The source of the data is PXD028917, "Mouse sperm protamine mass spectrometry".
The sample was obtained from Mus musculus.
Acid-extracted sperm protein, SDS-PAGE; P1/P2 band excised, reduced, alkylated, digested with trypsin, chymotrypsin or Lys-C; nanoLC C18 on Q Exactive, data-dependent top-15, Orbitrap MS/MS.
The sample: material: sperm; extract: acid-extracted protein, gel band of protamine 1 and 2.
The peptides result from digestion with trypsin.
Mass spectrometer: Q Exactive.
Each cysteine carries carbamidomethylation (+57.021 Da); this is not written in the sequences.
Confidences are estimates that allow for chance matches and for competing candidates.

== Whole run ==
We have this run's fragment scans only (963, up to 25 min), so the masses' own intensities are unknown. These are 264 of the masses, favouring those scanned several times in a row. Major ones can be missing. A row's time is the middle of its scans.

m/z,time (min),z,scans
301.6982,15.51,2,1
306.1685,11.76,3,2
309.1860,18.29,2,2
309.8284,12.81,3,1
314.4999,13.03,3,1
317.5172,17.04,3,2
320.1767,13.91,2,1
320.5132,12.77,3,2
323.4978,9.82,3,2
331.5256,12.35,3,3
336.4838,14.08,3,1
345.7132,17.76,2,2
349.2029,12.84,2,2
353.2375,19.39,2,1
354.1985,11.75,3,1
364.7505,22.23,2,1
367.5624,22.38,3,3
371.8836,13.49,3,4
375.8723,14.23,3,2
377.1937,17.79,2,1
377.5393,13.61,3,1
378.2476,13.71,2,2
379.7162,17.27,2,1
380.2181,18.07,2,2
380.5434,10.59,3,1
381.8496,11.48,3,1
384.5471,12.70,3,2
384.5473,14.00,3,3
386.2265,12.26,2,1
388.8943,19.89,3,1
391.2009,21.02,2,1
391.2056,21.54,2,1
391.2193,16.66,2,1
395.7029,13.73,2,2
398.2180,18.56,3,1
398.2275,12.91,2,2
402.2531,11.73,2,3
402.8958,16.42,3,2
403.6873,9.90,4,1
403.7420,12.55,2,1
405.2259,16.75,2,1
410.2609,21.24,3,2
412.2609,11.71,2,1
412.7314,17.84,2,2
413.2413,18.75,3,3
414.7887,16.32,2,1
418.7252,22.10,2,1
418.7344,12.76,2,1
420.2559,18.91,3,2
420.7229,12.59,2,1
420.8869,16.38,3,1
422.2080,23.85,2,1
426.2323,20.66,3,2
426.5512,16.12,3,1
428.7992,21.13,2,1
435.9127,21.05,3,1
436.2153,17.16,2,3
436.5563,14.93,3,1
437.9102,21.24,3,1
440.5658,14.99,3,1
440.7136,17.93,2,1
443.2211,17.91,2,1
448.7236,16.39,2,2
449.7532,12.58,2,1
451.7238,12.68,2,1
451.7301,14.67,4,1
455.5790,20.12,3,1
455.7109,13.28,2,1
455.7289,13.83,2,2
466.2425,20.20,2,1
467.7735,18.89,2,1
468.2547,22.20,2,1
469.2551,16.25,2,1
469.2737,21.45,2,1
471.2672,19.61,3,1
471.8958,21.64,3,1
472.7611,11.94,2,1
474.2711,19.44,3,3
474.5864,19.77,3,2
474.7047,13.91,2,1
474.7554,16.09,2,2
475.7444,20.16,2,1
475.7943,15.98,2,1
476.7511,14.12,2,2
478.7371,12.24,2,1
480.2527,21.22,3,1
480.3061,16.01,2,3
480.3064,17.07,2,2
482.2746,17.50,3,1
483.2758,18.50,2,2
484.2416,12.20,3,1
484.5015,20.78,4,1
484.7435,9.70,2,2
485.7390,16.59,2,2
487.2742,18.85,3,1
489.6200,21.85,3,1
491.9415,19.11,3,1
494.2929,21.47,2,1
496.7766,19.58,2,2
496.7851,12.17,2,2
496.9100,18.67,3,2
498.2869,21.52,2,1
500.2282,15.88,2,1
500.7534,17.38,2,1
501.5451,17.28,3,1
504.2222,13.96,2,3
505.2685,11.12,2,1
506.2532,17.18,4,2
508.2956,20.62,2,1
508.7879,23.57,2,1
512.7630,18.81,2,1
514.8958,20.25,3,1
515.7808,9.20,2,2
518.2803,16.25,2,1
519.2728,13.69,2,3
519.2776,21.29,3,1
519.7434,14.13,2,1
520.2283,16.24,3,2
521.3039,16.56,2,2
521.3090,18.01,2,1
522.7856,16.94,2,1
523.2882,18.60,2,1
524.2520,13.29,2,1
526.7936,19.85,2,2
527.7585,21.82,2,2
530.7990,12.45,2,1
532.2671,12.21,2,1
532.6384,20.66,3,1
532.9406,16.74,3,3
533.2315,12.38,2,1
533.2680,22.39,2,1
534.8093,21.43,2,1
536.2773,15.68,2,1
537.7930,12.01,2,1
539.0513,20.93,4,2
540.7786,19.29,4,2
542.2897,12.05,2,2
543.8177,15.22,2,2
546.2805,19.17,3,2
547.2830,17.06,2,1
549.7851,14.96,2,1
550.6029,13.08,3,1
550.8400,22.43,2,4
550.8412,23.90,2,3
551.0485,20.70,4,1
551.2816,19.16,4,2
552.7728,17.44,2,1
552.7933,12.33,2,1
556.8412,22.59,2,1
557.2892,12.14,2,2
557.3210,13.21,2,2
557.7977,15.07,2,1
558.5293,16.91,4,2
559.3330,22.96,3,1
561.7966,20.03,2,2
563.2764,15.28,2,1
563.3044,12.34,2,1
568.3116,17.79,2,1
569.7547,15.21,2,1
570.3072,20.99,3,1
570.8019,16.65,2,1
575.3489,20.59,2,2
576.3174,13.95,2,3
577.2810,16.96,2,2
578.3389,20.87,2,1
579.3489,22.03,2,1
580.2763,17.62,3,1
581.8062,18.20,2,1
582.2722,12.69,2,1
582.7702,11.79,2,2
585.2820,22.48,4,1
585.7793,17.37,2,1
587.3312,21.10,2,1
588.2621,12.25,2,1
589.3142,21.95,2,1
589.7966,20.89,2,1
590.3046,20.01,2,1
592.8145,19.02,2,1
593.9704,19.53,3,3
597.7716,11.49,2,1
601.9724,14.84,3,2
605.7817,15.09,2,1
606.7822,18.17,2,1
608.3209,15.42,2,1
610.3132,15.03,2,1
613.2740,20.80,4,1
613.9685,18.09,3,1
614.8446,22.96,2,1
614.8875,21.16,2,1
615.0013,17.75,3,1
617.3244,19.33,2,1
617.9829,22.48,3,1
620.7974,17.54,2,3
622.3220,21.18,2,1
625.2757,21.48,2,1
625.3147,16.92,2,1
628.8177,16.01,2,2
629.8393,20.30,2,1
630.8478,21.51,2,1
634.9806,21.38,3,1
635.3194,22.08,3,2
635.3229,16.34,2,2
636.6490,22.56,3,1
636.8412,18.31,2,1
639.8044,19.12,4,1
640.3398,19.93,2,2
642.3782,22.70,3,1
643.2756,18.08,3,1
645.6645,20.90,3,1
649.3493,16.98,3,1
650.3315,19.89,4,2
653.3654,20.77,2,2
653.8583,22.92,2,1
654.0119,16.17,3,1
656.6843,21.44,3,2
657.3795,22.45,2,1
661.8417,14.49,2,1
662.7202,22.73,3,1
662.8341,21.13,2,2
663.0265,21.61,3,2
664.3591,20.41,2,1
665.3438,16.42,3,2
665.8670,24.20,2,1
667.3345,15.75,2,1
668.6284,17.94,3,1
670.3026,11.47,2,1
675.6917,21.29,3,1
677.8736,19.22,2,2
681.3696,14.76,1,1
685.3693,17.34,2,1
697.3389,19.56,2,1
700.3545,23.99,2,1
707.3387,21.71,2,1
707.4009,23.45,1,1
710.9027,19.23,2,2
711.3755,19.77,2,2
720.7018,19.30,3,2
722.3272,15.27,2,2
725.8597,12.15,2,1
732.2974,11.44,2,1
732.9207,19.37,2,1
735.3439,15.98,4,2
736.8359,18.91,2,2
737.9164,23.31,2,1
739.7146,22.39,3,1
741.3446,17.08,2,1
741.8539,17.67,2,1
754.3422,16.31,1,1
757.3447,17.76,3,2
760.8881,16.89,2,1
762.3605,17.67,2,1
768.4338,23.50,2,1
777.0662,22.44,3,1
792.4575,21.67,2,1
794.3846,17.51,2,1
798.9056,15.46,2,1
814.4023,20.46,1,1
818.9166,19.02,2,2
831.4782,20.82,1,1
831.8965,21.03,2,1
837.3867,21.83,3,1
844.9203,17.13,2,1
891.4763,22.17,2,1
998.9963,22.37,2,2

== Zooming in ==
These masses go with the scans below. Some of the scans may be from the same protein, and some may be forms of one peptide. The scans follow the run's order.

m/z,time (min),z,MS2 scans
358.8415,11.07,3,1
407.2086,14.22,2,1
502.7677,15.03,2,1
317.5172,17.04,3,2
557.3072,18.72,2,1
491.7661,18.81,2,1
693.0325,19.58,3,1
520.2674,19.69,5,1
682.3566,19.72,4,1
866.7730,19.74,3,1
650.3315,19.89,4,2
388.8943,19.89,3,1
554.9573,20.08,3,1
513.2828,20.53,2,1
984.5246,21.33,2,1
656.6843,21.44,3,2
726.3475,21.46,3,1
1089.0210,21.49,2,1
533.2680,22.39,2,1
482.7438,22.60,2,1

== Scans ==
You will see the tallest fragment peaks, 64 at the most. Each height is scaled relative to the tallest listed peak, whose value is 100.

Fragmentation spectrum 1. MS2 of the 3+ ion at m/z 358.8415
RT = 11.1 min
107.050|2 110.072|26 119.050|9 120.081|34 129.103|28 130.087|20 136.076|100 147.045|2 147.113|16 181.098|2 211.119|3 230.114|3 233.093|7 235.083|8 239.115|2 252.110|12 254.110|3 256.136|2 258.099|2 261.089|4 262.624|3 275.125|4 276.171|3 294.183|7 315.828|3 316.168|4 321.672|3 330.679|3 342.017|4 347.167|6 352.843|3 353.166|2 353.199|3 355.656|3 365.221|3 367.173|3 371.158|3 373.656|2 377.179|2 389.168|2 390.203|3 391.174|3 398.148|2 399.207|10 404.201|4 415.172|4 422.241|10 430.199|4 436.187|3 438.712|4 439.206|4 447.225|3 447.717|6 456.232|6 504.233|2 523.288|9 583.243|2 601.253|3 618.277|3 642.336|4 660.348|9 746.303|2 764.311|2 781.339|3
Peptide call: YNHHTGAFK [90%]
Source protein: Cilia- and flagella-associated protein 276 (Cfap276, Q9DAD0)
Fragment ions: Imm-H 110.07; Imm-F 120.08; y(1)-H2O 129.10; y(1)-NH3 130.09; Imm-Y 136.08; y(1) 147.11; internal HT-CO 211.12; internal TGA 230.11; internal HT 239.12; internal NH 252.11; b(2)-NH3 261.09; internal HH 275.13; y(2)-H2O 276.17; y(2) 294.18; y(6)-H2O(2+) 321.67; y(6)(2+) 330.68; precursor-H2O(3+) 352.84; precursor-NH3(3+) 353.17; b(6)(2+) 355.66; y(3) 365.22; internal HTGA 367.17; internal NHH 389.17; y(7)-H2O(2+) 390.20; b(7)(2+) 391.17; b(3)-NH3 398.15; y(7)(2+) 399.21; b(3) 415.17; y(4) 422.24; y(8)-H2O(2+) 447.23; y(8)-NH3(2+) 447.72; y(8)(2+) 456.23; y(5) 523.29; y(6)-H2O 642.34; y(6) 660.35; b(7)-NH3 764.31; b(7) 781.34

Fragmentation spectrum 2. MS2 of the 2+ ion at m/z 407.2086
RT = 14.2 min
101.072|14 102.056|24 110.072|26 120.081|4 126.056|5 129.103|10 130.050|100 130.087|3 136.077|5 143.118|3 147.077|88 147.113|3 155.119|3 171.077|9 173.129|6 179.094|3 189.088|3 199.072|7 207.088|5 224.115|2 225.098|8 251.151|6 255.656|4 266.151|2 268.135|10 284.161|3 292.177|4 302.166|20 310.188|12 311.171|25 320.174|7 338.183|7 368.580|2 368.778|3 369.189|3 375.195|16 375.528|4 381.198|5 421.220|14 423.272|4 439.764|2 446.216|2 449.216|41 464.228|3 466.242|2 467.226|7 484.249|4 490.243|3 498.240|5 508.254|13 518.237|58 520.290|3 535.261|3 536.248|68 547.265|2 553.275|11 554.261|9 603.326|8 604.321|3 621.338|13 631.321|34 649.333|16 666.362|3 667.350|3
Peptide call: ESIHSIQ [90%]
Source protein: Cilia- and flagella-associated protein 276 (Cfap276, Q9DAD0) (or a close relative)
Fragment ions: Imm-Q 101.07; a(1) 102.06; Imm-H 110.07; y(1)-NH3 130.05; y(1) 147.08; a(2) 189.09; b(2)-H2O 199.07; internal HS-H2O 207.09; internal HS 225.10; internal IH 251.15; a(3) 302.17; internal SIH-H2O 320.17; internal SIH 338.18; b(4)-H2O 449.22; y(4)-H2O 466.24; b(4) 467.23; y(4) 484.25; b(5)-H2O 536.25; b(5) 554.26; b(6)-H2O 649.33; y(6)-H2O 666.36; b(6) 667.35

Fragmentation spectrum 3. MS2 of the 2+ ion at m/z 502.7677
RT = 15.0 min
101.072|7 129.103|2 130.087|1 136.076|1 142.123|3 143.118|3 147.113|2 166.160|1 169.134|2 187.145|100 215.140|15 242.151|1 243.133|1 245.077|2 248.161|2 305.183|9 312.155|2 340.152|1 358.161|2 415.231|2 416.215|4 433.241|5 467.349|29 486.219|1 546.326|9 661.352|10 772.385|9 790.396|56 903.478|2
Peptide call: TIEDIQGTK [99%]
Source protein: Cilia- and flagella-associated protein 276 (Cfap276, Q9DAD0)
Fragment ions: Imm-Q 101.07; y(1)-H2O 129.10; y(1)-NH3 130.09; y(1) 147.11; a(2) 187.15; b(2) 215.14; internal IQ 242.15; internal IE 243.13; internal ED 245.08; y(2) 248.16; y(3) 305.18; internal IED-H2O 340.15; internal IED 358.16; y(4)-H2O 415.23; y(4)-NH3 416.22; y(4) 433.24; internal EDIQ 486.22; y(5) 546.33; y(6) 661.35; y(7)-H2O 772.39; y(7) 790.40; y(8) 903.48

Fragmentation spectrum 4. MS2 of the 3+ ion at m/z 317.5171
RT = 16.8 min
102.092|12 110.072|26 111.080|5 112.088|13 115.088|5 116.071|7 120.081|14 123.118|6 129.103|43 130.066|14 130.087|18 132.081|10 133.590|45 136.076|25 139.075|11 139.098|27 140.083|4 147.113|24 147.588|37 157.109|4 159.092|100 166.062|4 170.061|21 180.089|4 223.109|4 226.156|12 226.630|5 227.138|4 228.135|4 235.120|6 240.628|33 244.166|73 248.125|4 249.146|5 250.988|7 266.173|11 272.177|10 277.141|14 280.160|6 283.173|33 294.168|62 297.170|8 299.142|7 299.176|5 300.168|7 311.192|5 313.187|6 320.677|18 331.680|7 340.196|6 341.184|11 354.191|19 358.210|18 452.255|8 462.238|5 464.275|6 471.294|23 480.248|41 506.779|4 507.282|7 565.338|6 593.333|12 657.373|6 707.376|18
Peptide call: RHWINPK [98%]
Source protein: Cilia- and flagella-associated protein 276 (Cfap276, Q9DAD0)
Fragment ions: Imm-H 110.07; Imm-R-NH3 112.09; y(1)-H2O 129.10; y(1)-NH3 130.09; b(2)-NH3(2+) 139.08; y(1) 147.11; b(2)(2+) 147.59; Imm-W 159.09; y(2)-H2O 226.16; y(2)-NH3 227.14; internal IN 228.14; b(3)(2+) 240.63; y(2) 244.17; a(2) 266.17; b(2)-NH3 277.14; b(2) 294.17; b(4)(2+) 297.17; y(5)-NH3(2+) 320.68; y(3)-NH3 341.18; b(5)(2+) 354.19; y(3) 358.21; a(3) 452.26; b(3)-H2O 462.24; y(4) 471.29; b(3) 480.25; a(4) 565.34; b(4) 593.33; y(5) 657.37; b(5) 707.38

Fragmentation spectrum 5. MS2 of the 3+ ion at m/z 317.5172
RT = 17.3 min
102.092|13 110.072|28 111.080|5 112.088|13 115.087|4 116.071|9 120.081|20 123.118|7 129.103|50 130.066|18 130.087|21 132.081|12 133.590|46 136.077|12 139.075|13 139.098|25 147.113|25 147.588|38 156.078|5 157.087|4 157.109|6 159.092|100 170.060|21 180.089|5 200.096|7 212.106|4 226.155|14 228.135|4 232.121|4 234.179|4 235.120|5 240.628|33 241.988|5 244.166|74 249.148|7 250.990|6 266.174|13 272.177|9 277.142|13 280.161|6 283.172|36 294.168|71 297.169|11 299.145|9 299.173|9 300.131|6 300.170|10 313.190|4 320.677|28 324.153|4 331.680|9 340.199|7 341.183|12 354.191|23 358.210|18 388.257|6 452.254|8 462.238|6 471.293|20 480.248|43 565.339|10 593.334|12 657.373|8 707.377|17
The same precursor as scan 4. The peaks in common include scan 4's b(4)(2+), b(5), b(5)(2+), y(1), y(2), y(3), y(4) and y(5).
Peptide call: RHWINPK [98%]
Source protein: Cilia- and flagella-associated protein 276 (Cfap276, Q9DAD0)
Fragment ions: Imm-H 110.07; Imm-R-NH3 112.09; y(1)-H2O 129.10; y(1)-NH3 130.09; b(2)-NH3(2+) 139.08; y(1) 147.11; b(2)(2+) 147.59; Imm-W 159.09; internal NP 212.11; y(2)-H2O 226.16; internal IN 228.14; b(3)(2+) 240.63; y(2) 244.17; a(2) 266.17; internal WI-CO 272.18; b(2)-NH3 277.14; b(2) 294.17; b(4)(2+) 297.17; internal WI 300.17; y(5)-NH3(2+) 320.68; y(3)-H2O 340.20; y(3)-NH3 341.18; b(5)(2+) 354.19; y(3) 358.21; a(3) 452.25; b(3)-H2O 462.24; y(4) 471.29; b(3) 480.25; a(4) 565.34; b(4) 593.33; y(5) 657.37; b(5) 707.38

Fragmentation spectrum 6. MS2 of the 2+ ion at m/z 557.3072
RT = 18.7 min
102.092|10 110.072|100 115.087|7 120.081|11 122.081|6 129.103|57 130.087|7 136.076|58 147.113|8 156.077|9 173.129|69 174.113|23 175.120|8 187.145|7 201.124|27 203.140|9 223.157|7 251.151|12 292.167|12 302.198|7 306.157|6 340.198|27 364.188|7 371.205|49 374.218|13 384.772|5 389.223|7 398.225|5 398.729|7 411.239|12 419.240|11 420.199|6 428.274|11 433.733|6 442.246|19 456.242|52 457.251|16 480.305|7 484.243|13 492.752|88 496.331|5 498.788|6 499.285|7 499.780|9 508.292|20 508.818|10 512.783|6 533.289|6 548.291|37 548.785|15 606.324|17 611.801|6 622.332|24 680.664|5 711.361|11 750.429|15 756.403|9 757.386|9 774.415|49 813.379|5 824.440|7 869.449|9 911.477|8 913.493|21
Peptide call: SLYKNPAHLA [99%]
Source protein: Cilia- and flagella-associated protein 276 (Cfap276, Q9DAD0)
Fragment ions: Imm-H 110.07; Imm-Y 136.08; a(2) 173.13; b(2) 201.12; y(2) 203.14; internal HL-CO 223.16; internal HL 251.15; internal YK 292.17; internal PAH 306.16; y(3) 340.20; b(3) 364.19; y(4) 411.24; internal PAHL 419.24; internal NPAH 420.20; b(8)(2+) 456.24; y(8)(2+) 457.25; y(5) 508.29; b(9)(2+) 512.78; b(5) 606.32; y(6) 622.33; y(7) 750.43; b(7)-H2O 756.40; b(7)-NH3 757.39; b(7) 774.42; b(8) 911.48; y(8) 913.49

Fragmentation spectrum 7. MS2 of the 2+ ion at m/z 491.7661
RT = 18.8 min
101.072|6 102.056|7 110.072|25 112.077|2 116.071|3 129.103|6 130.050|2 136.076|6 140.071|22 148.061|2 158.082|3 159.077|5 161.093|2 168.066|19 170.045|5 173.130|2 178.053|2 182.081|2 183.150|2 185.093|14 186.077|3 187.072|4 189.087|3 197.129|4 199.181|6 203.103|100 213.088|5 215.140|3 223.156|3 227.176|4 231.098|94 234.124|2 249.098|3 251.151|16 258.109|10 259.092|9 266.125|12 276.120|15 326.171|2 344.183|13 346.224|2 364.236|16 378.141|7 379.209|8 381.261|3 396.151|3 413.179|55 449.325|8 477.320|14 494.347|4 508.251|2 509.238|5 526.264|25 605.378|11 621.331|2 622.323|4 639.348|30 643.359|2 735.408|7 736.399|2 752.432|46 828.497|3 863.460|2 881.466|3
Peptide call: TEILLHQE [99%]
Source protein: Cilia- and flagella-associated protein 276 (Cfap276, Q9DAD0)
Fragment ions: Imm-Q 101.07; Imm-E 102.06; Imm-H 110.07; y(1)-H2O 130.05; y(1) 148.06; internal IL-CO 199.18; a(2) 203.10; b(2)-H2O 213.09; internal LH-CO 223.16; internal IL 227.18; b(2) 231.10; internal LH 251.15; y(2)-H2O 258.11; y(2)-NH3 259.09; internal HQ 266.13; y(2) 276.12; b(3)-H2O 326.17; b(3) 344.18; internal LLH 364.24; internal LHQ 379.21; y(3)-NH3 396.15; y(3) 413.18; internal ILLH 477.32; y(4)-H2O 508.25; y(4)-NH3 509.24; y(4) 526.26; y(5)-H2O 621.33; y(5)-NH3 622.32; y(5) 639.35; y(6)-NH3 735.41; y(6) 752.43; y(7)-H2O 863.46

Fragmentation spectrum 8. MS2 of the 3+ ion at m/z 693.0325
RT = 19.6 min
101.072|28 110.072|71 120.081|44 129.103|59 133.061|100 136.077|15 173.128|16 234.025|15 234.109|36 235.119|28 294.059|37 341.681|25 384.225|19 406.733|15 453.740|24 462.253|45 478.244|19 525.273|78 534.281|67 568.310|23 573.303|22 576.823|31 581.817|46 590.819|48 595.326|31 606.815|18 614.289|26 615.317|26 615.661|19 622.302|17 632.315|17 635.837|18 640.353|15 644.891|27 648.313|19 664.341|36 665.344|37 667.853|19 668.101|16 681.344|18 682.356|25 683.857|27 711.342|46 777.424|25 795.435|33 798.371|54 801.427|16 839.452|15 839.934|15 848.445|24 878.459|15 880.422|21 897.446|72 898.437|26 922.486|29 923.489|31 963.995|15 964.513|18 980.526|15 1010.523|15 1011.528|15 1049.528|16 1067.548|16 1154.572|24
Peptide call: KESIHSIQGSIVSPHTAATN [99%]
Source protein: Cilia- and flagella-associated protein 276 (Cfap276, Q9DAD0)
Fragment ions: Imm-Q 101.07; Imm-H 110.07; y(1) 133.06; y(2) 234.11; internal PH 235.12; b(6)(2+) 341.68; b(8)-NH3(2+) 453.74; b(8)(2+) 462.25; internal PHTAA 478.24; b(10)-H2O(2+) 525.27; b(10)(2+) 534.28; b(11)-H2O(2+) 581.82; b(11)(2+) 590.82; b(5) 595.33; y(6) 614.29; b(12)(2+) 640.35; b(6)-H2O 664.34; b(6) 682.36; b(13)(2+) 683.86; y(7) 711.34; b(7)-H2O 777.42; b(7) 795.44; y(8) 798.37; b(17)-NH3(2+) 878.46; y(9)-NH3 880.42; y(9) 897.45; b(18)(2+) 922.49; b(8) 923.49; b(19)-H2O(2+) 964.00; b(19)-NH3(2+) 964.51; b(9) 980.53; y(10) 1010.52; y(10) M+1 1011.53; b(10)-H2O 1049.53; b(10) 1067.55; y(12) 1154.57

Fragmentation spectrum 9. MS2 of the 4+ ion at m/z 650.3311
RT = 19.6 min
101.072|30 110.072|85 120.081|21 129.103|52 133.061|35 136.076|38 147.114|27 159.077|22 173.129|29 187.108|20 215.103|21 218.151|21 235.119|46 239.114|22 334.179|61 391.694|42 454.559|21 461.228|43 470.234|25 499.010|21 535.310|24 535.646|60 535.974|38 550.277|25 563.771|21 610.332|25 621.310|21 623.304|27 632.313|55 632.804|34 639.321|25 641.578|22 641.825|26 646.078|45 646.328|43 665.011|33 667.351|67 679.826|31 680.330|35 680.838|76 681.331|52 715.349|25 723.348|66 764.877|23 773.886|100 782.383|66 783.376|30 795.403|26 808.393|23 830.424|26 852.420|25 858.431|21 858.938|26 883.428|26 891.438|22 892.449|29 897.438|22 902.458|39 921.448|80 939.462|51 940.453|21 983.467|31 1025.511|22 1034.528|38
Peptide call: ESIHSIQGSIVSPHTAATN[Deamidated]GGYSRK [99%]
Source protein: Cilia- and flagella-associated protein 276 (Cfap276, Q9DAD0)
Fragment ions: Imm-Q 101.07; Imm-H 110.07; y(1)-H2O 129.10; Imm-Y 136.08; y(1) 147.11; internal VS 187.11; internal PH 235.12; internal HT 239.11; b(6)(2+) 334.18; y(7)(2+) 391.69; b(9)-H2O(2+) 461.23; b(9)(2+) 470.23; y(4)-H2O 535.31; y(11)(2+) 563.77; y(5) 610.33; y(12)-H2O(2+) 623.30; y(12)(2+) 632.31; precursor-NH3(4+) 646.08; precursor-NH3(4+) M+1 646.33; b(6) 667.35; y(13)(2+) 680.84; y(14)-H2O(2+) 715.35; y(15)-H2O(2+) 764.88; y(15)(2+) 773.89; y(7) 782.38; b(7) 795.40; y(16)(2+) 830.42; b(8) 852.42; b(17)(2+) 858.43; b(17)(2+) M+1 858.94; y(8) 883.43; y(18)(2+) 902.46; b(9)-H2O 921.45; b(9) 939.46; y(10) 1025.51; b(10)-H2O 1034.53

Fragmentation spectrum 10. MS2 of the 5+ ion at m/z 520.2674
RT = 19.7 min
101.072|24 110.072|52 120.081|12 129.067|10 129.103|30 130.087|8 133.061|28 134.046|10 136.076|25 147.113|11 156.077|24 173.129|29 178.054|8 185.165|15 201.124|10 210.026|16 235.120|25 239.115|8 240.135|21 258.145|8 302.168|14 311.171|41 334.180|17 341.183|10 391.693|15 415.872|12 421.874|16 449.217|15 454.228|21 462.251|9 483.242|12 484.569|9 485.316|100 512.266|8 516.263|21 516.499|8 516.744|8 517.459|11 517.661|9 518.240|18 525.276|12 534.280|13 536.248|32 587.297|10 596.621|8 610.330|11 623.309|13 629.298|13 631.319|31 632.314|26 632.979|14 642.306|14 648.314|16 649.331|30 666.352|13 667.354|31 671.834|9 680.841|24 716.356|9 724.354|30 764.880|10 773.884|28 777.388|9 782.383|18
Peptide call: ESIHSIQGSIVSPHTAATNGGYSRK [25%]
Source protein: Cilia- and flagella-associated protein 276 (Cfap276, Q9DAD0), if the peptide is right
Fragment ions: Imm-Q 101.07; Imm-H 110.07; y(1)-H2O 129.10; y(1)-NH3 130.09; Imm-Y 136.08; y(1) 147.11; a(3) 302.17; b(6)(2+) 334.18; b(4)-H2O 449.22; b(15)(3+) 525.28; b(5)-H2O 536.25; y(5) 610.33; y(12)-NH3(2+) 623.31; b(6)-H2O 649.33; b(6) 667.35; y(13)-NH3(2+) 671.83; y(15)-NH3(2+) 764.88; b(7)-H2O 777.39

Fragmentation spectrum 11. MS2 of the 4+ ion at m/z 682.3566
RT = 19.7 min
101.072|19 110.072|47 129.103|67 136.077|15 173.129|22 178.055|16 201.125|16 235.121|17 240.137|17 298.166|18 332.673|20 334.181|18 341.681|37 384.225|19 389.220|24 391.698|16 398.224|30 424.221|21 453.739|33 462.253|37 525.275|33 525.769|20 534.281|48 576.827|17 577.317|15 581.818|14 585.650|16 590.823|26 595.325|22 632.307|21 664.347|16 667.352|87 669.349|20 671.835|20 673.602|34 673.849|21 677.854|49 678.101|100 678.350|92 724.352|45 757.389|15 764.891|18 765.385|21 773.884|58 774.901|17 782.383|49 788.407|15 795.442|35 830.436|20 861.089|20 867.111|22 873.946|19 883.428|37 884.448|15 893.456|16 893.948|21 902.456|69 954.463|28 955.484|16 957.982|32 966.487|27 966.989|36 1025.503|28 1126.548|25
Against scan 9, the neutral mass is about 128.10 Da heavier. Shared peaks include that scan's y(7), y(7)(2+), y(8), y(10), y(12)(2+), y(15)(2+), y(16)(2+) and y(18)(2+). Moved by the same mass, divided by the ion's charge: that scan's b(6) to 795.44 (b(7) here), b(6)(2+) to 398.22 (b(7)(2+) here), b(9)(2+) to 534.28 (b(10)(2+) here).
Peptide call: KESIHSIQGSIVSPHTAATN[Deamidated]GGYSRK [99%]
Source protein: Cilia- and flagella-associated protein 276 (Cfap276, Q9DAD0)
Fragment ions: Imm-Q 101.07; Imm-H 110.07; y(1)-H2O 129.10; Imm-Y 136.08; internal SI-CO 173.13; internal SI 201.13; internal PH 235.12; b(2)-H2O 240.14; b(5)(2+) 298.17; b(6)-H2O(2+) 332.67; y(6)(2+) 334.18; b(6)(2+) 341.68; b(7)-H2O(2+) 389.22; y(7)(2+) 391.70; b(7)(2+) 398.22; b(8)-NH3(2+) 453.74; b(8)(2+) 462.25; b(10)-H2O(2+) 525.28; b(10)-NH3(2+) 525.77; b(10)(2+) 534.28; b(5)-H2O 577.32; b(11)-H2O(2+) 581.82; b(11)(2+) 590.82; b(5) 595.33; y(12)(2+) 632.31; b(6)-H2O 664.35; y(6) 667.35; y(13)-H2O(2+) 671.84; precursor-H2O(4+) 677.85; precursor-NH3(4+) 678.10; precursor-NH3(4+) M+1 678.35; y(14)(2+) 724.35; y(15)-H2O(2+) 764.89; y(15)-NH3(2+) 765.39; y(15)(2+) 773.88; y(7) 782.38; b(7) 795.44; y(16)(2+) 830.44; y(17)(2+) 873.95; y(8) 883.43; y(18)-H2O(2+) 893.46; y(18)-NH3(2+) 893.95; y(18)(2+) 902.46; y(9) 954.46; y(19)-NH3(2+) 957.98; y(19)(2+) 966.49; y(19)(2+) M+1 966.99; y(10) 1025.50; y(11) 1126.55

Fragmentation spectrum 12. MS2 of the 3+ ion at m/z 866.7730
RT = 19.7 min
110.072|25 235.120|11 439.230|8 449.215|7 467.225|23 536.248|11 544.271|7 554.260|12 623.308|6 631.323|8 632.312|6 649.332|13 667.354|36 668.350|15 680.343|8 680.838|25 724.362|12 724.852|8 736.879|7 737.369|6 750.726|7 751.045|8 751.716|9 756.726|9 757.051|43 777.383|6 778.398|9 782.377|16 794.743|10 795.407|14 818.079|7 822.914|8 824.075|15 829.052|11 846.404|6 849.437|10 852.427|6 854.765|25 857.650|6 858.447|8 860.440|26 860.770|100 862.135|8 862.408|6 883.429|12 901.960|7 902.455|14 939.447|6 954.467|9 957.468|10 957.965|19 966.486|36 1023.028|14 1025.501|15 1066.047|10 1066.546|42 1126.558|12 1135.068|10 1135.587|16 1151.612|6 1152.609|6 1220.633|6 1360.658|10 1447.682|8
Same neutral mass as scan 9, in a different charge state and at about the same time. The peaks in common include that scan's b(9), b(17)(2+), y(7), y(8), y(10), y(12)(2+), y(13)(2+) and y(18)(2+).
Peptide call: ESIHSIQGSIVSPHTAATN[Deamidated]GGYSRK [85%]
Source protein: Cilia- and flagella-associated protein 276 (Cfap276, Q9DAD0)
Fragment ions: Imm-H 110.07; internal PH 235.12; a(4) 439.23; b(4)-H2O 449.22; b(4) 467.23; b(5)-H2O 536.25; b(5) 554.26; y(12)-H2O(2+) 623.31; y(12)(2+) 632.31; b(6)-H2O 649.33; b(6) 667.35; b(13)(2+) 668.35; y(13)(2+) 680.84; y(14)(2+) 724.36; b(14)(2+) 736.88; y(22)(3+) 757.05; b(7)-H2O 777.38; b(15)-H2O(2+) 778.40; y(7) 782.38; y(23)(3+) 794.74; b(7) 795.41; b(16)(2+) 822.91; b(17)-H2O(2+) 849.44; b(8) 852.43; b(17)(2+) 858.45; precursor-H2O(3+) 860.77; y(8) 883.43; y(18)(2+) 902.46; b(9) 939.45; y(9) 954.47; b(19)-H2O(2+) 957.47; b(19)-NH3(2+) 957.97; b(19)(2+) 966.49; y(20)(2+) 1023.03; y(10) 1025.50; y(21)(2+) 1066.55; y(11) 1126.56; y(22)(2+) 1135.07; b(11) 1151.61; b(11) M+1 1152.61; b(12)-H2O 1220.63; y(13) 1360.66; y(14) 1447.68

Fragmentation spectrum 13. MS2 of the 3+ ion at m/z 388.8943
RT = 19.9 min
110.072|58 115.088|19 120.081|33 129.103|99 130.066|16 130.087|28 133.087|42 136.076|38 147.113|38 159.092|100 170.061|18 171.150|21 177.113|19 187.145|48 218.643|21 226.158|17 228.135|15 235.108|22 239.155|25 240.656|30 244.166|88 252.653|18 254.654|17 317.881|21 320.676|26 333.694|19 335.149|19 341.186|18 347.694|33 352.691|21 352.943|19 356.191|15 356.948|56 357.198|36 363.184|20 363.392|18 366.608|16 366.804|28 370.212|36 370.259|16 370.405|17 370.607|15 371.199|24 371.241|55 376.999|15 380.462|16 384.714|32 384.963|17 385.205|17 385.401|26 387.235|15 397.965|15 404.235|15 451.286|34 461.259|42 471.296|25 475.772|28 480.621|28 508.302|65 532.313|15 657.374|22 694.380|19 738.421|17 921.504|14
Against scan 5, the neutral mass is about 214.13 Da heavier. Recurring here: that scan's y(1), y(2), y(4) and y(5). Shifted by that mass, divided by the ion's charge: scan 5's b(2) to 508.30 (b(4) here), b(2)(2+) to 254.65 (b(4)(2+) here), b(3) to 694.38 (b(5) here), b(3)(2+) to 347.69 (b(5)(2+) here), b(4)(2+) to 404.24 (b(6)(2+) here).
Peptide call: TIRHWINPK [99%]
Source protein: Cilia- and flagella-associated protein 276 (Cfap276, Q9DAD0)
Fragment ions: Imm-H 110.07; y(1)-H2O 129.10; y(1)-NH3 130.09; y(1) 147.11; Imm-W 159.09; a(2) 187.15; internal IN 228.14; y(2) 244.17; b(4)(2+) 254.65; y(5)-NH3(2+) 320.68; y(3)-NH3 341.19; b(5)(2+) 347.69; b(3) 371.24; b(6)(2+) 404.24; b(7)(2+) 461.26; y(4) 471.30; y(7)(2+) 475.77; b(4) 508.30; y(8)(2+) 532.31; y(5) 657.37; b(5) 694.38; b(7) 921.50

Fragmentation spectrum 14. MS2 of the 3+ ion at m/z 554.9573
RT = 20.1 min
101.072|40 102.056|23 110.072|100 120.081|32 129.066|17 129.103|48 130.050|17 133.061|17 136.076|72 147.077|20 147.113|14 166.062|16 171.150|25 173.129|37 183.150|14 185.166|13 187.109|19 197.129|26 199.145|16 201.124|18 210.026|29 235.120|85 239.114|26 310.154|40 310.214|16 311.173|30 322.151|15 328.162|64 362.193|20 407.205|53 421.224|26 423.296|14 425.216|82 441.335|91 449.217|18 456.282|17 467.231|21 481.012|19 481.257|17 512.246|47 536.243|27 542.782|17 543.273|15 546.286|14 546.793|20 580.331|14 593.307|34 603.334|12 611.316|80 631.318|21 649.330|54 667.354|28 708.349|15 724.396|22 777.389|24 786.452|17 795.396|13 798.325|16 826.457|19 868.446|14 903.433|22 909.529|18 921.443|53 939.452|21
Against scan 9, this peptide measures about 935.45 Da lighter. The peaks in common include that scan's b(6), b(7) and b(9).
Peptide call: ESIHSIQGSIVSPHTA [99%]
Source protein: Cilia- and flagella-associated protein 276 (Cfap276, Q9DAD0)
Fragment ions: Imm-Q 101.07; a(1) 102.06; Imm-H 110.07; internal SI-CO 173.13; internal VS 187.11; internal SI 201.12; internal PH 235.12; internal HT 239.11; y(3)-H2O 310.15; internal SPH 322.15; y(3) 328.16; y(4)-H2O 407.21; y(4) 425.22; b(4)-H2O 449.22; b(4) 467.23; y(5) 512.25; b(5)-H2O 536.24; y(11)-H2O(2+) 546.29; y(11)-NH3(2+) 546.79; y(6)-H2O 593.31; y(6) 611.32; b(6)-H2O 649.33; b(6) 667.35; y(7) 724.40; b(7)-H2O 777.39; b(7) 795.40; y(9) 868.45; b(9)-H2O 921.44; b(9) 939.45

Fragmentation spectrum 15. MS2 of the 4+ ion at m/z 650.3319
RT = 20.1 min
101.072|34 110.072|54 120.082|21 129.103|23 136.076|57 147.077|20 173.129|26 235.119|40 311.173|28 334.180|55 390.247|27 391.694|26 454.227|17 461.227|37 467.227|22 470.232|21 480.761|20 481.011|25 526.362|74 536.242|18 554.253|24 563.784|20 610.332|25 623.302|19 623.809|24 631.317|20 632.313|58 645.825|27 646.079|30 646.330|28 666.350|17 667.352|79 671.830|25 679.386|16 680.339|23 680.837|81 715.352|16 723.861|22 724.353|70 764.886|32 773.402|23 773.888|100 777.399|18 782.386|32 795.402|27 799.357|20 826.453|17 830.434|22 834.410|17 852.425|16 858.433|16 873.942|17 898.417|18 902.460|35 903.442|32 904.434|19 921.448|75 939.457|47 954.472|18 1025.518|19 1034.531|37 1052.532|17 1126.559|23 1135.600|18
The same neutral mass as scan 12, at another charge and at about the same time. Shared peaks include scan 12's y(7), y(9), y(10), y(11), y(12)(2+), y(13)(2+), y(14)(2+) and y(18)(2+).
Peptide call: ESIHSIQGSIVSPHTAATN[Deamidated]GGYSRK [99%]
Source protein: Cilia- and flagella-associated protein 276 (Cfap276, Q9DAD0)
Fragment ions: Imm-Q 101.07; Imm-H 110.07; y(1)-H2O 129.10; Imm-Y 136.08; internal PH 235.12; b(6)(2+) 334.18; y(3) 390.25; y(7)(2+) 391.69; y(13)(3+) 454.23; b(9)-H2O(2+) 461.23; b(4) 467.23; b(9)(2+) 470.23; b(5)-H2O 536.24; b(5) 554.25; y(11)(2+) 563.78; y(5) 610.33; y(12)-H2O(2+) 623.30; y(12)-H2O(2+) M+1 623.81; y(12)(2+) 632.31; precursor-H2O(4+) 645.83; precursor-NH3(4+) 646.08; precursor-NH3(4+) M+1 646.33; b(6) 667.35; y(13)-H2O(2+) 671.83; y(13)(2+) 680.84; y(14)-H2O(2+) 715.35; y(14)(2+) 724.35; y(15)-H2O(2+) 764.89; y(15)(2+) 773.89; b(7)-H2O 777.40; y(7) 782.39; b(7) 795.40; y(16)(2+) 830.43; b(8)-H2O 834.41; b(8) 852.43; b(17)(2+) 858.43; y(17)(2+) 873.94; y(18)(2+) 902.46; b(9)-H2O 921.45; b(9) 939.46; y(9) 954.47; y(10) 1025.52; b(10)-H2O 1034.53; b(10) 1052.53; y(11) 1126.56

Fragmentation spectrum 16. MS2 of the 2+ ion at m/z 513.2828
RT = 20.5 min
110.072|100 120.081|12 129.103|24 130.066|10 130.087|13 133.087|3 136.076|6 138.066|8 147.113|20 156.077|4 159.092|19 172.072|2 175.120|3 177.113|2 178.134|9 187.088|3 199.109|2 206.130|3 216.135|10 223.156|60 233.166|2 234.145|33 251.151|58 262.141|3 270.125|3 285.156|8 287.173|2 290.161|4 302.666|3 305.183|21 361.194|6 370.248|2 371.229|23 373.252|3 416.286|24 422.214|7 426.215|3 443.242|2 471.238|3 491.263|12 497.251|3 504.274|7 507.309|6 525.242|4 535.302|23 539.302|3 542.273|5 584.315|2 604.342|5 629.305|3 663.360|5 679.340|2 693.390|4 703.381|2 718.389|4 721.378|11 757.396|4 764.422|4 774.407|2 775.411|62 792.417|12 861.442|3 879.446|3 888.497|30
Peptide call: HLGNLWASK [99%]
Source protein: Cilia- and flagella-associated protein 276 (Cfap276, Q9DAD0)
Fragment ions: Imm-H 110.07; y(1)-H2O 129.10; y(1)-NH3 130.09; y(1) 147.11; Imm-W 159.09; internal GN 172.07; y(2)-H2O 216.14; a(2) 223.16; y(2) 234.15; b(2) 251.15; internal LGN 285.16; y(3)-H2O 287.17; b(3)-H2O 290.16; y(3) 305.18; b(6)(2+) 361.19; b(4) 422.21; internal GNLW 471.24; y(4) 491.26; precursor-H2O(2+) 504.27; b(5) 535.30; y(5) 604.34; a(6) 693.39; y(6) 718.39; b(6) 721.38; y(7)-H2O 757.40; a(7) 764.42; b(7)-H2O 774.41; y(7) 775.41; b(7) 792.42; b(8)-H2O 861.44; b(8) 879.45; y(8) 888.50

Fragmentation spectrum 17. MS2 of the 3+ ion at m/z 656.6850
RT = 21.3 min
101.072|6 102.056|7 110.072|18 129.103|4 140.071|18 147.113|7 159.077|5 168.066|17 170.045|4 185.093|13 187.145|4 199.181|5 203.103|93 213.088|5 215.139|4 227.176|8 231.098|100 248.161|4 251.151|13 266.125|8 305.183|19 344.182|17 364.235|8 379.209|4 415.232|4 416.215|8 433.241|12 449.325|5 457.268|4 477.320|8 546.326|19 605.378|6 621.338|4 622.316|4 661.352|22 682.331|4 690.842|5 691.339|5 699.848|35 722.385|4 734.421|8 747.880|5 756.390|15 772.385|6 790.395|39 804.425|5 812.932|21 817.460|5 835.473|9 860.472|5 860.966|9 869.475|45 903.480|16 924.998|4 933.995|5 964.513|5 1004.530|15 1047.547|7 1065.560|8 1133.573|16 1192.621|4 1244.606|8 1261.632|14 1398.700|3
Relative to scan 3, this peptide measures about 963.51 Da heavier. Recurring here: scan 3's y(1), y(2), y(3), y(4), y(5), y(6), y(7) and y(8).
Peptide call: TEILLHQETIEDIQGTK [99%]
Source protein: Cilia- and flagella-associated protein 276 (Cfap276, Q9DAD0)
Fragment ions: Imm-Q 101.07; Imm-E 102.06; Imm-H 110.07; y(1)-H2O 129.10; y(1) 147.11; internal GT 159.08; internal TI-CO 187.15; internal IL-CO 199.18; a(2) 203.10; b(2)-H2O 213.09; internal TI 215.14; internal IL 227.18; b(2) 231.10; y(2) 248.16; internal LH 251.15; internal HQ 266.13; y(3) 305.18; b(3) 344.18; internal LLH 364.24; internal LHQ 379.21; y(4)-H2O 415.23; y(4)-NH3 416.22; y(4) 433.24; b(4) 457.27; internal ILLH 477.32; y(5) 546.33; y(11)-H2O(2+) 622.32; y(6) 661.35; y(12)-H2O(2+) 690.84; y(12)-NH3(2+) 691.34; y(12)(2+) 699.85; y(13)-NH3(2+) 747.88; y(13)(2+) 756.39; y(7)-H2O 772.39; y(7) 790.40; y(14)-NH3(2+) 804.43; y(14)(2+) 812.93; b(7)-H2O 817.46; b(7) 835.47; y(15)-H2O(2+) 860.47; y(15)-NH3(2+) 860.97; y(15)(2+) 869.48; y(8) 903.48; y(16)-H2O(2+) 925.00; y(16)(2+) 934.00; b(8) 964.51; y(9) 1004.53; b(9)-H2O 1047.55; b(9) 1065.56; y(10) 1133.57; y(11)-NH3 1244.61; y(11) 1261.63; y(12) 1398.70

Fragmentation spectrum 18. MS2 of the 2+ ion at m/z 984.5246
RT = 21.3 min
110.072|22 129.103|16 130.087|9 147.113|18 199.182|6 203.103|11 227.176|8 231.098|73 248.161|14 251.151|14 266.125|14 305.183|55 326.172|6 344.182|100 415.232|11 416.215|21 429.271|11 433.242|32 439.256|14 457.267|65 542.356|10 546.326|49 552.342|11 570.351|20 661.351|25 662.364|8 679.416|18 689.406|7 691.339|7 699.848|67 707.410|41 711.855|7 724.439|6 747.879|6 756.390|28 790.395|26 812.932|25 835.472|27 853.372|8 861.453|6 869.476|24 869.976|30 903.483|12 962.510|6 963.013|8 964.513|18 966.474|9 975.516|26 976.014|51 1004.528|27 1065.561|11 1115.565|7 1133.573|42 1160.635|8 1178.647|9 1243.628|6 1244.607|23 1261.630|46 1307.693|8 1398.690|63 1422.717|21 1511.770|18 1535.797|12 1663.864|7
The same neutral mass as scan 17, at another charge and at about the same time. Shared peaks include that scan's y(9), y(10), y(11), y(12), y(12)(2+), y(13)(2+), y(14)(2+) and y(15)(2+).
Peptide call: TEILLHQETIEDIQGTK [99%]
Source protein: Cilia- and flagella-associated protein 276 (Cfap276, Q9DAD0)
Fragment ions: Imm-H 110.07; y(1)-H2O 129.10; y(1)-NH3 130.09; y(1) 147.11; internal IL-CO 199.18; a(2) 203.10; internal IL 227.18; b(2) 231.10; y(2) 248.16; internal LH 251.15; internal HQ 266.13; y(3) 305.18; b(3)-H2O 326.17; b(3) 344.18; y(4)-H2O 415.23; y(4)-NH3 416.22; a(4) 429.27; y(4) 433.24; b(4)-H2O 439.26; b(4) 457.27; a(5) 542.36; y(5) 546.33; b(5)-H2O 552.34; b(5) 570.35; y(6) 661.35; a(6) 679.42; b(6)-H2O 689.41; y(12)-NH3(2+) 691.34; y(12)(2+) 699.85; b(6) 707.41; b(12)(2+) 711.86; y(13)-NH3(2+) 747.88; y(13)(2+) 756.39; y(7) 790.40; y(14)(2+) 812.93; b(7) 835.47; y(15)(2+) 869.48; y(15)(2+) M+1 869.98; y(8) 903.48; b(8) 964.51; precursor-H2O(2+) 975.52; precursor-NH3(2+) 976.01; y(9) 1004.53; b(9) 1065.56; y(10)-H2O 1115.57; y(10) 1133.57; b(10)-H2O 1160.64; b(10) 1178.65; y(11)-H2O 1243.63; y(11)-NH3 1244.61; y(11) 1261.63; b(11) 1307.69; y(12) 1398.69; b(12) 1422.72; y(13) 1511.77; b(13) 1535.80; b(14) 1663.86

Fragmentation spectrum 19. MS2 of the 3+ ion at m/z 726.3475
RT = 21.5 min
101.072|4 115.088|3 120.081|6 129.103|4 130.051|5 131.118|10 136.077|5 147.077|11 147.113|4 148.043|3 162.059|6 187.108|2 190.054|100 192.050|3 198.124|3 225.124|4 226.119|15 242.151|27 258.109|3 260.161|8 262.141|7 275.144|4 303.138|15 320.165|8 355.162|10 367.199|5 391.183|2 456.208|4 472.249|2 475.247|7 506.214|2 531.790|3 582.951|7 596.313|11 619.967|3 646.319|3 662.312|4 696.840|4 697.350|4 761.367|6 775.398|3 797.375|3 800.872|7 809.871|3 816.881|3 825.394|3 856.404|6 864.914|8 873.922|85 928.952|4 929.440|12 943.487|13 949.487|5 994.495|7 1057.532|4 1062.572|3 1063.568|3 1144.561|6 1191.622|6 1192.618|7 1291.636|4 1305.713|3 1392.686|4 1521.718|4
Peptide call: [Acetyl]-M[Oxidation]LQPQETFSNPALRDEDK [99%]
Source protein: Cilia- and flagella-associated protein 276 (Cfap276, Q9DAD0)
Fragment ions: Imm-Q 101.07; Imm-F 120.08; y(1)-H2O 129.10; y(1) 147.11; a(1) 162.06; b(1) 190.05; internal QP-CO 198.12; internal QP 226.12; internal LQ 242.15; internal QE 258.11; y(2) 262.14; a(2) 275.14; b(2) 303.14; internal PQE 355.16; b(3)-CH4SO 367.20; y(3) 391.18; internal PQET 456.21; y(8)(2+) 472.25; y(4) 506.21; y(15)(3+) 582.95; y(11)(2+) 646.32; y(5) 662.31; y(12)(2+) 696.84; y(13)(2+) 761.37; y(6) 775.40; y(14)-NH3(2+) 816.88; y(14)(2+) 825.39; y(15)-H2O(2+) 864.91; y(15)(2+) 873.92; y(16)-H2O(2+) 928.95; y(16)-NH3(2+) 929.44; y(8) 943.49; y(17)(2+) 994.50; y(9) 1057.53; y(10) 1144.56; y(11) 1291.64; y(12) 1392.69; y(13) 1521.72

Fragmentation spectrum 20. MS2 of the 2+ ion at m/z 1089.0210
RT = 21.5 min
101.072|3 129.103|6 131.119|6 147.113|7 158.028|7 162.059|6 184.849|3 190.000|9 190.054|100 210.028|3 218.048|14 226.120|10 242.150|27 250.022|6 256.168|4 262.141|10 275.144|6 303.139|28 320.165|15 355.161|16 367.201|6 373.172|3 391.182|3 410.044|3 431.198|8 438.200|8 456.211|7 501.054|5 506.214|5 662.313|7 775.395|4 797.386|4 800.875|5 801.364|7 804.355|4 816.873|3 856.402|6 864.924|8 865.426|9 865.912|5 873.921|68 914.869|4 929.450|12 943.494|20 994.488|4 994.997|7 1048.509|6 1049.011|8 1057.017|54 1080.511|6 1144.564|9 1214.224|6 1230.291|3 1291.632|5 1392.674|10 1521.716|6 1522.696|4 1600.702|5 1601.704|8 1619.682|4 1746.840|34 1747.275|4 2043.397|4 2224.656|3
The same neutral mass as scan 19, at another charge and at about the same time. The peaks in common include scan 19's y(6), y(8), y(10), y(11), y(12), y(13), y(15)(2+) and y(17)(2+).
Peptide call: [Acetyl]-M[Oxidation]LQPQETFSNPALRDEDK [99%]
Source protein: Cilia- and flagella-associated protein 276 (Cfap276, Q9DAD0)
Fragment ions: Imm-Q 101.07; y(1)-H2O 129.10; y(1) 147.11; a(1) 162.06; b(1) 190.05; internal QP 226.12; internal LQ 242.15; y(2) 262.14; a(2) 275.14; b(2) 303.14; internal PQE 355.16; b(3)-CH4SO 367.20; y(3)-H2O 373.17; y(3) 391.18; b(3) 431.20; internal PQET 456.21; y(4) 506.21; y(5) 662.31; y(6) 775.40; y(14)-NH3(2+) 816.87; y(15)-H2O(2+) 864.92; y(15)-H2O(2+) M+1 865.43; y(15)(2+) 873.92; y(16)-NH3(2+) 929.45; y(8) 943.49; y(17)(2+) 994.49; y(17)(2+) M+1 995.00; precursor-CH4SO(2+) 1057.02; precursor-NH3(2+) 1080.51; y(10) 1144.56; y(11) 1291.63; y(12) 1392.67; y(13) 1521.72; y(15) 1746.84

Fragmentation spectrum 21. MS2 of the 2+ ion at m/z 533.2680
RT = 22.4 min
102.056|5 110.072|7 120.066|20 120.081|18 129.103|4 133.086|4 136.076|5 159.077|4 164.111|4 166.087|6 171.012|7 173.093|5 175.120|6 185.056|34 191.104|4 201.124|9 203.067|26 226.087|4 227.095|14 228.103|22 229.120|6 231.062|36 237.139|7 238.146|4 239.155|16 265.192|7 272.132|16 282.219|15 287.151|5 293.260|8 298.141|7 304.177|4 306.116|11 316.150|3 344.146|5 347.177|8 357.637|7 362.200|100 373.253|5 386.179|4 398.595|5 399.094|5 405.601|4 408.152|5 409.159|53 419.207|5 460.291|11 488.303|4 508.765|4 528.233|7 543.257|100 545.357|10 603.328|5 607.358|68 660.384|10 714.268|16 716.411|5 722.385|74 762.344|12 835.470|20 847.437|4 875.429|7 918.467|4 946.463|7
Peptide call: DDLDFRLAT [99%]
Source protein: Cilia- and flagella-associated protein 276 (Cfap276, Q9DAD0)
Fragment ions: y(1)-H2O 102.06; y(1) 120.07; Imm-F 120.08; y(2)-H2O 173.09; y(2) 191.10; a(2) 203.07; b(2) 231.06; a(3) 316.15; b(3) 344.15; internal DFR 419.21; y(4) 460.29; internal FRLA 488.30; y(5) 607.36; y(6) 722.39; b(6) 762.34; y(7) 835.47; a(7) 847.44; b(7) 875.43; a(8) 918.47; b(8) 946.46

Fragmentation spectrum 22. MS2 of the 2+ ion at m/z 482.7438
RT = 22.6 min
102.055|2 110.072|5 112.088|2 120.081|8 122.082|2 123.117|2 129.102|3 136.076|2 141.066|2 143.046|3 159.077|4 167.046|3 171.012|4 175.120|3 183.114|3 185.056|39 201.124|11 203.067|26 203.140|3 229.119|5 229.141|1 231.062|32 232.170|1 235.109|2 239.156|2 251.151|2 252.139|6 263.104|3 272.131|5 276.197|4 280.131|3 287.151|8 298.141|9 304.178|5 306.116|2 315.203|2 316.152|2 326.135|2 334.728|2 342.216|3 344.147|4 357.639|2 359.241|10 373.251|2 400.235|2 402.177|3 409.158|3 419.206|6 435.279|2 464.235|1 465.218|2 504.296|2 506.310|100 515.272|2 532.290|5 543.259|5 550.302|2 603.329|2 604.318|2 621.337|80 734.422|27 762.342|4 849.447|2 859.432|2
Against scan 21, the neutral mass is about 101.05 Da lighter. Recurring here: that scan's b(2), b(3) and b(6). Moved by the same mass: that scan's y(4) to 359.24 (y(3) here), y(5) to 506.31 (y(4) here), y(6) to 621.34 (y(5) here), y(7) to 734.42 (y(6) here).
Peptide call: DDLDFRLA [99%]
Source protein: Cilia- and flagella-associated protein 276 (Cfap276, Q9DAD0)
Fragment ions: Imm-R-NH3 112.09; Imm-F 120.08; internal DL-CO 201.12; a(2) 203.07; y(2) 203.14; internal DL 229.12; b(2) 231.06; internal DF-CO 235.11; internal DF 263.10; internal FR 304.18; a(3) 316.15; b(3)-H2O 326.14; y(3)-NH3 342.22; b(3) 344.15; y(3) 359.24; internal DFR 419.21; y(4) 506.31; internal LDFR 532.29; y(5)-H2O 603.33; y(5) 621.34; y(6) 734.42; b(6) 762.34; y(7) 849.45

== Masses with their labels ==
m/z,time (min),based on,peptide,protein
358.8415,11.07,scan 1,YNHHTGAFK,Cfap276
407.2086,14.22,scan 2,ESIHSIQ,Cfap276 (or a close relative)
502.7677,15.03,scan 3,TIEDIQGTK,Cfap276
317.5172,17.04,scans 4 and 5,RHWINPK,Cfap276
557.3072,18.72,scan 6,SLYKNPAHLA,Cfap276
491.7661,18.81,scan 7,TEILLHQE,Cfap276
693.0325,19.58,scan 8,KESIHSIQGSIVSPHTAATN,Cfap276
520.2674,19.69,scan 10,ESIHSIQGSIVSPHTAATNGGYSRK (only a guess),"Cfap276, if the peptide is right"
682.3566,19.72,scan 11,KESIHSIQGSIVSPHTAATN[Deamidated]GGYSRK,Cfap276
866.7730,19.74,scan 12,ESIHSIQGSIVSPHTAATN[Deamidated]GGYSRK,Cfap276
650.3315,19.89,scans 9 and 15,ESIHSIQGSIVSPHTAATN[Deamidated]GGYSRK,Cfap276
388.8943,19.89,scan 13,TIRHWINPK,Cfap276
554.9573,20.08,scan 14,ESIHSIQGSIVSPHTA,Cfap276
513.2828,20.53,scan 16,HLGNLWASK,Cfap276
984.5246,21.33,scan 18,TEILLHQETIEDIQGTK,Cfap276
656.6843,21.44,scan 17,TEILLHQETIEDIQGTK,Cfap276
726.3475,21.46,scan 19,[Acetyl]-M[Oxidation]LQPQETFSNPALRDEDK,Cfap276
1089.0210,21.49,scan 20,[Acetyl]-M[Oxidation]LQPQETFSNPALRDEDK,Cfap276
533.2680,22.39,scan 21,DDLDFRLAT,Cfap276
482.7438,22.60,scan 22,DDLDFRLA,Cfap276

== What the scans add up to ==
- Scans 1, 2, 3, 4, 5, 6, 7, 8, 9, 11, 12, 13, 14, 15, 16, 17, 18, 19, 20, 21 and 22: 16 peptides of Cilia- and flagella-associated protein 276 (Cfap276, Q9DAD0). These scans cover residues 1-27, 29-38, 69-77, 79-87, 90-106 and 126-160 of its 168 residues. 1 of the peptides could also come from a close relative. Scan 10 may belong here too.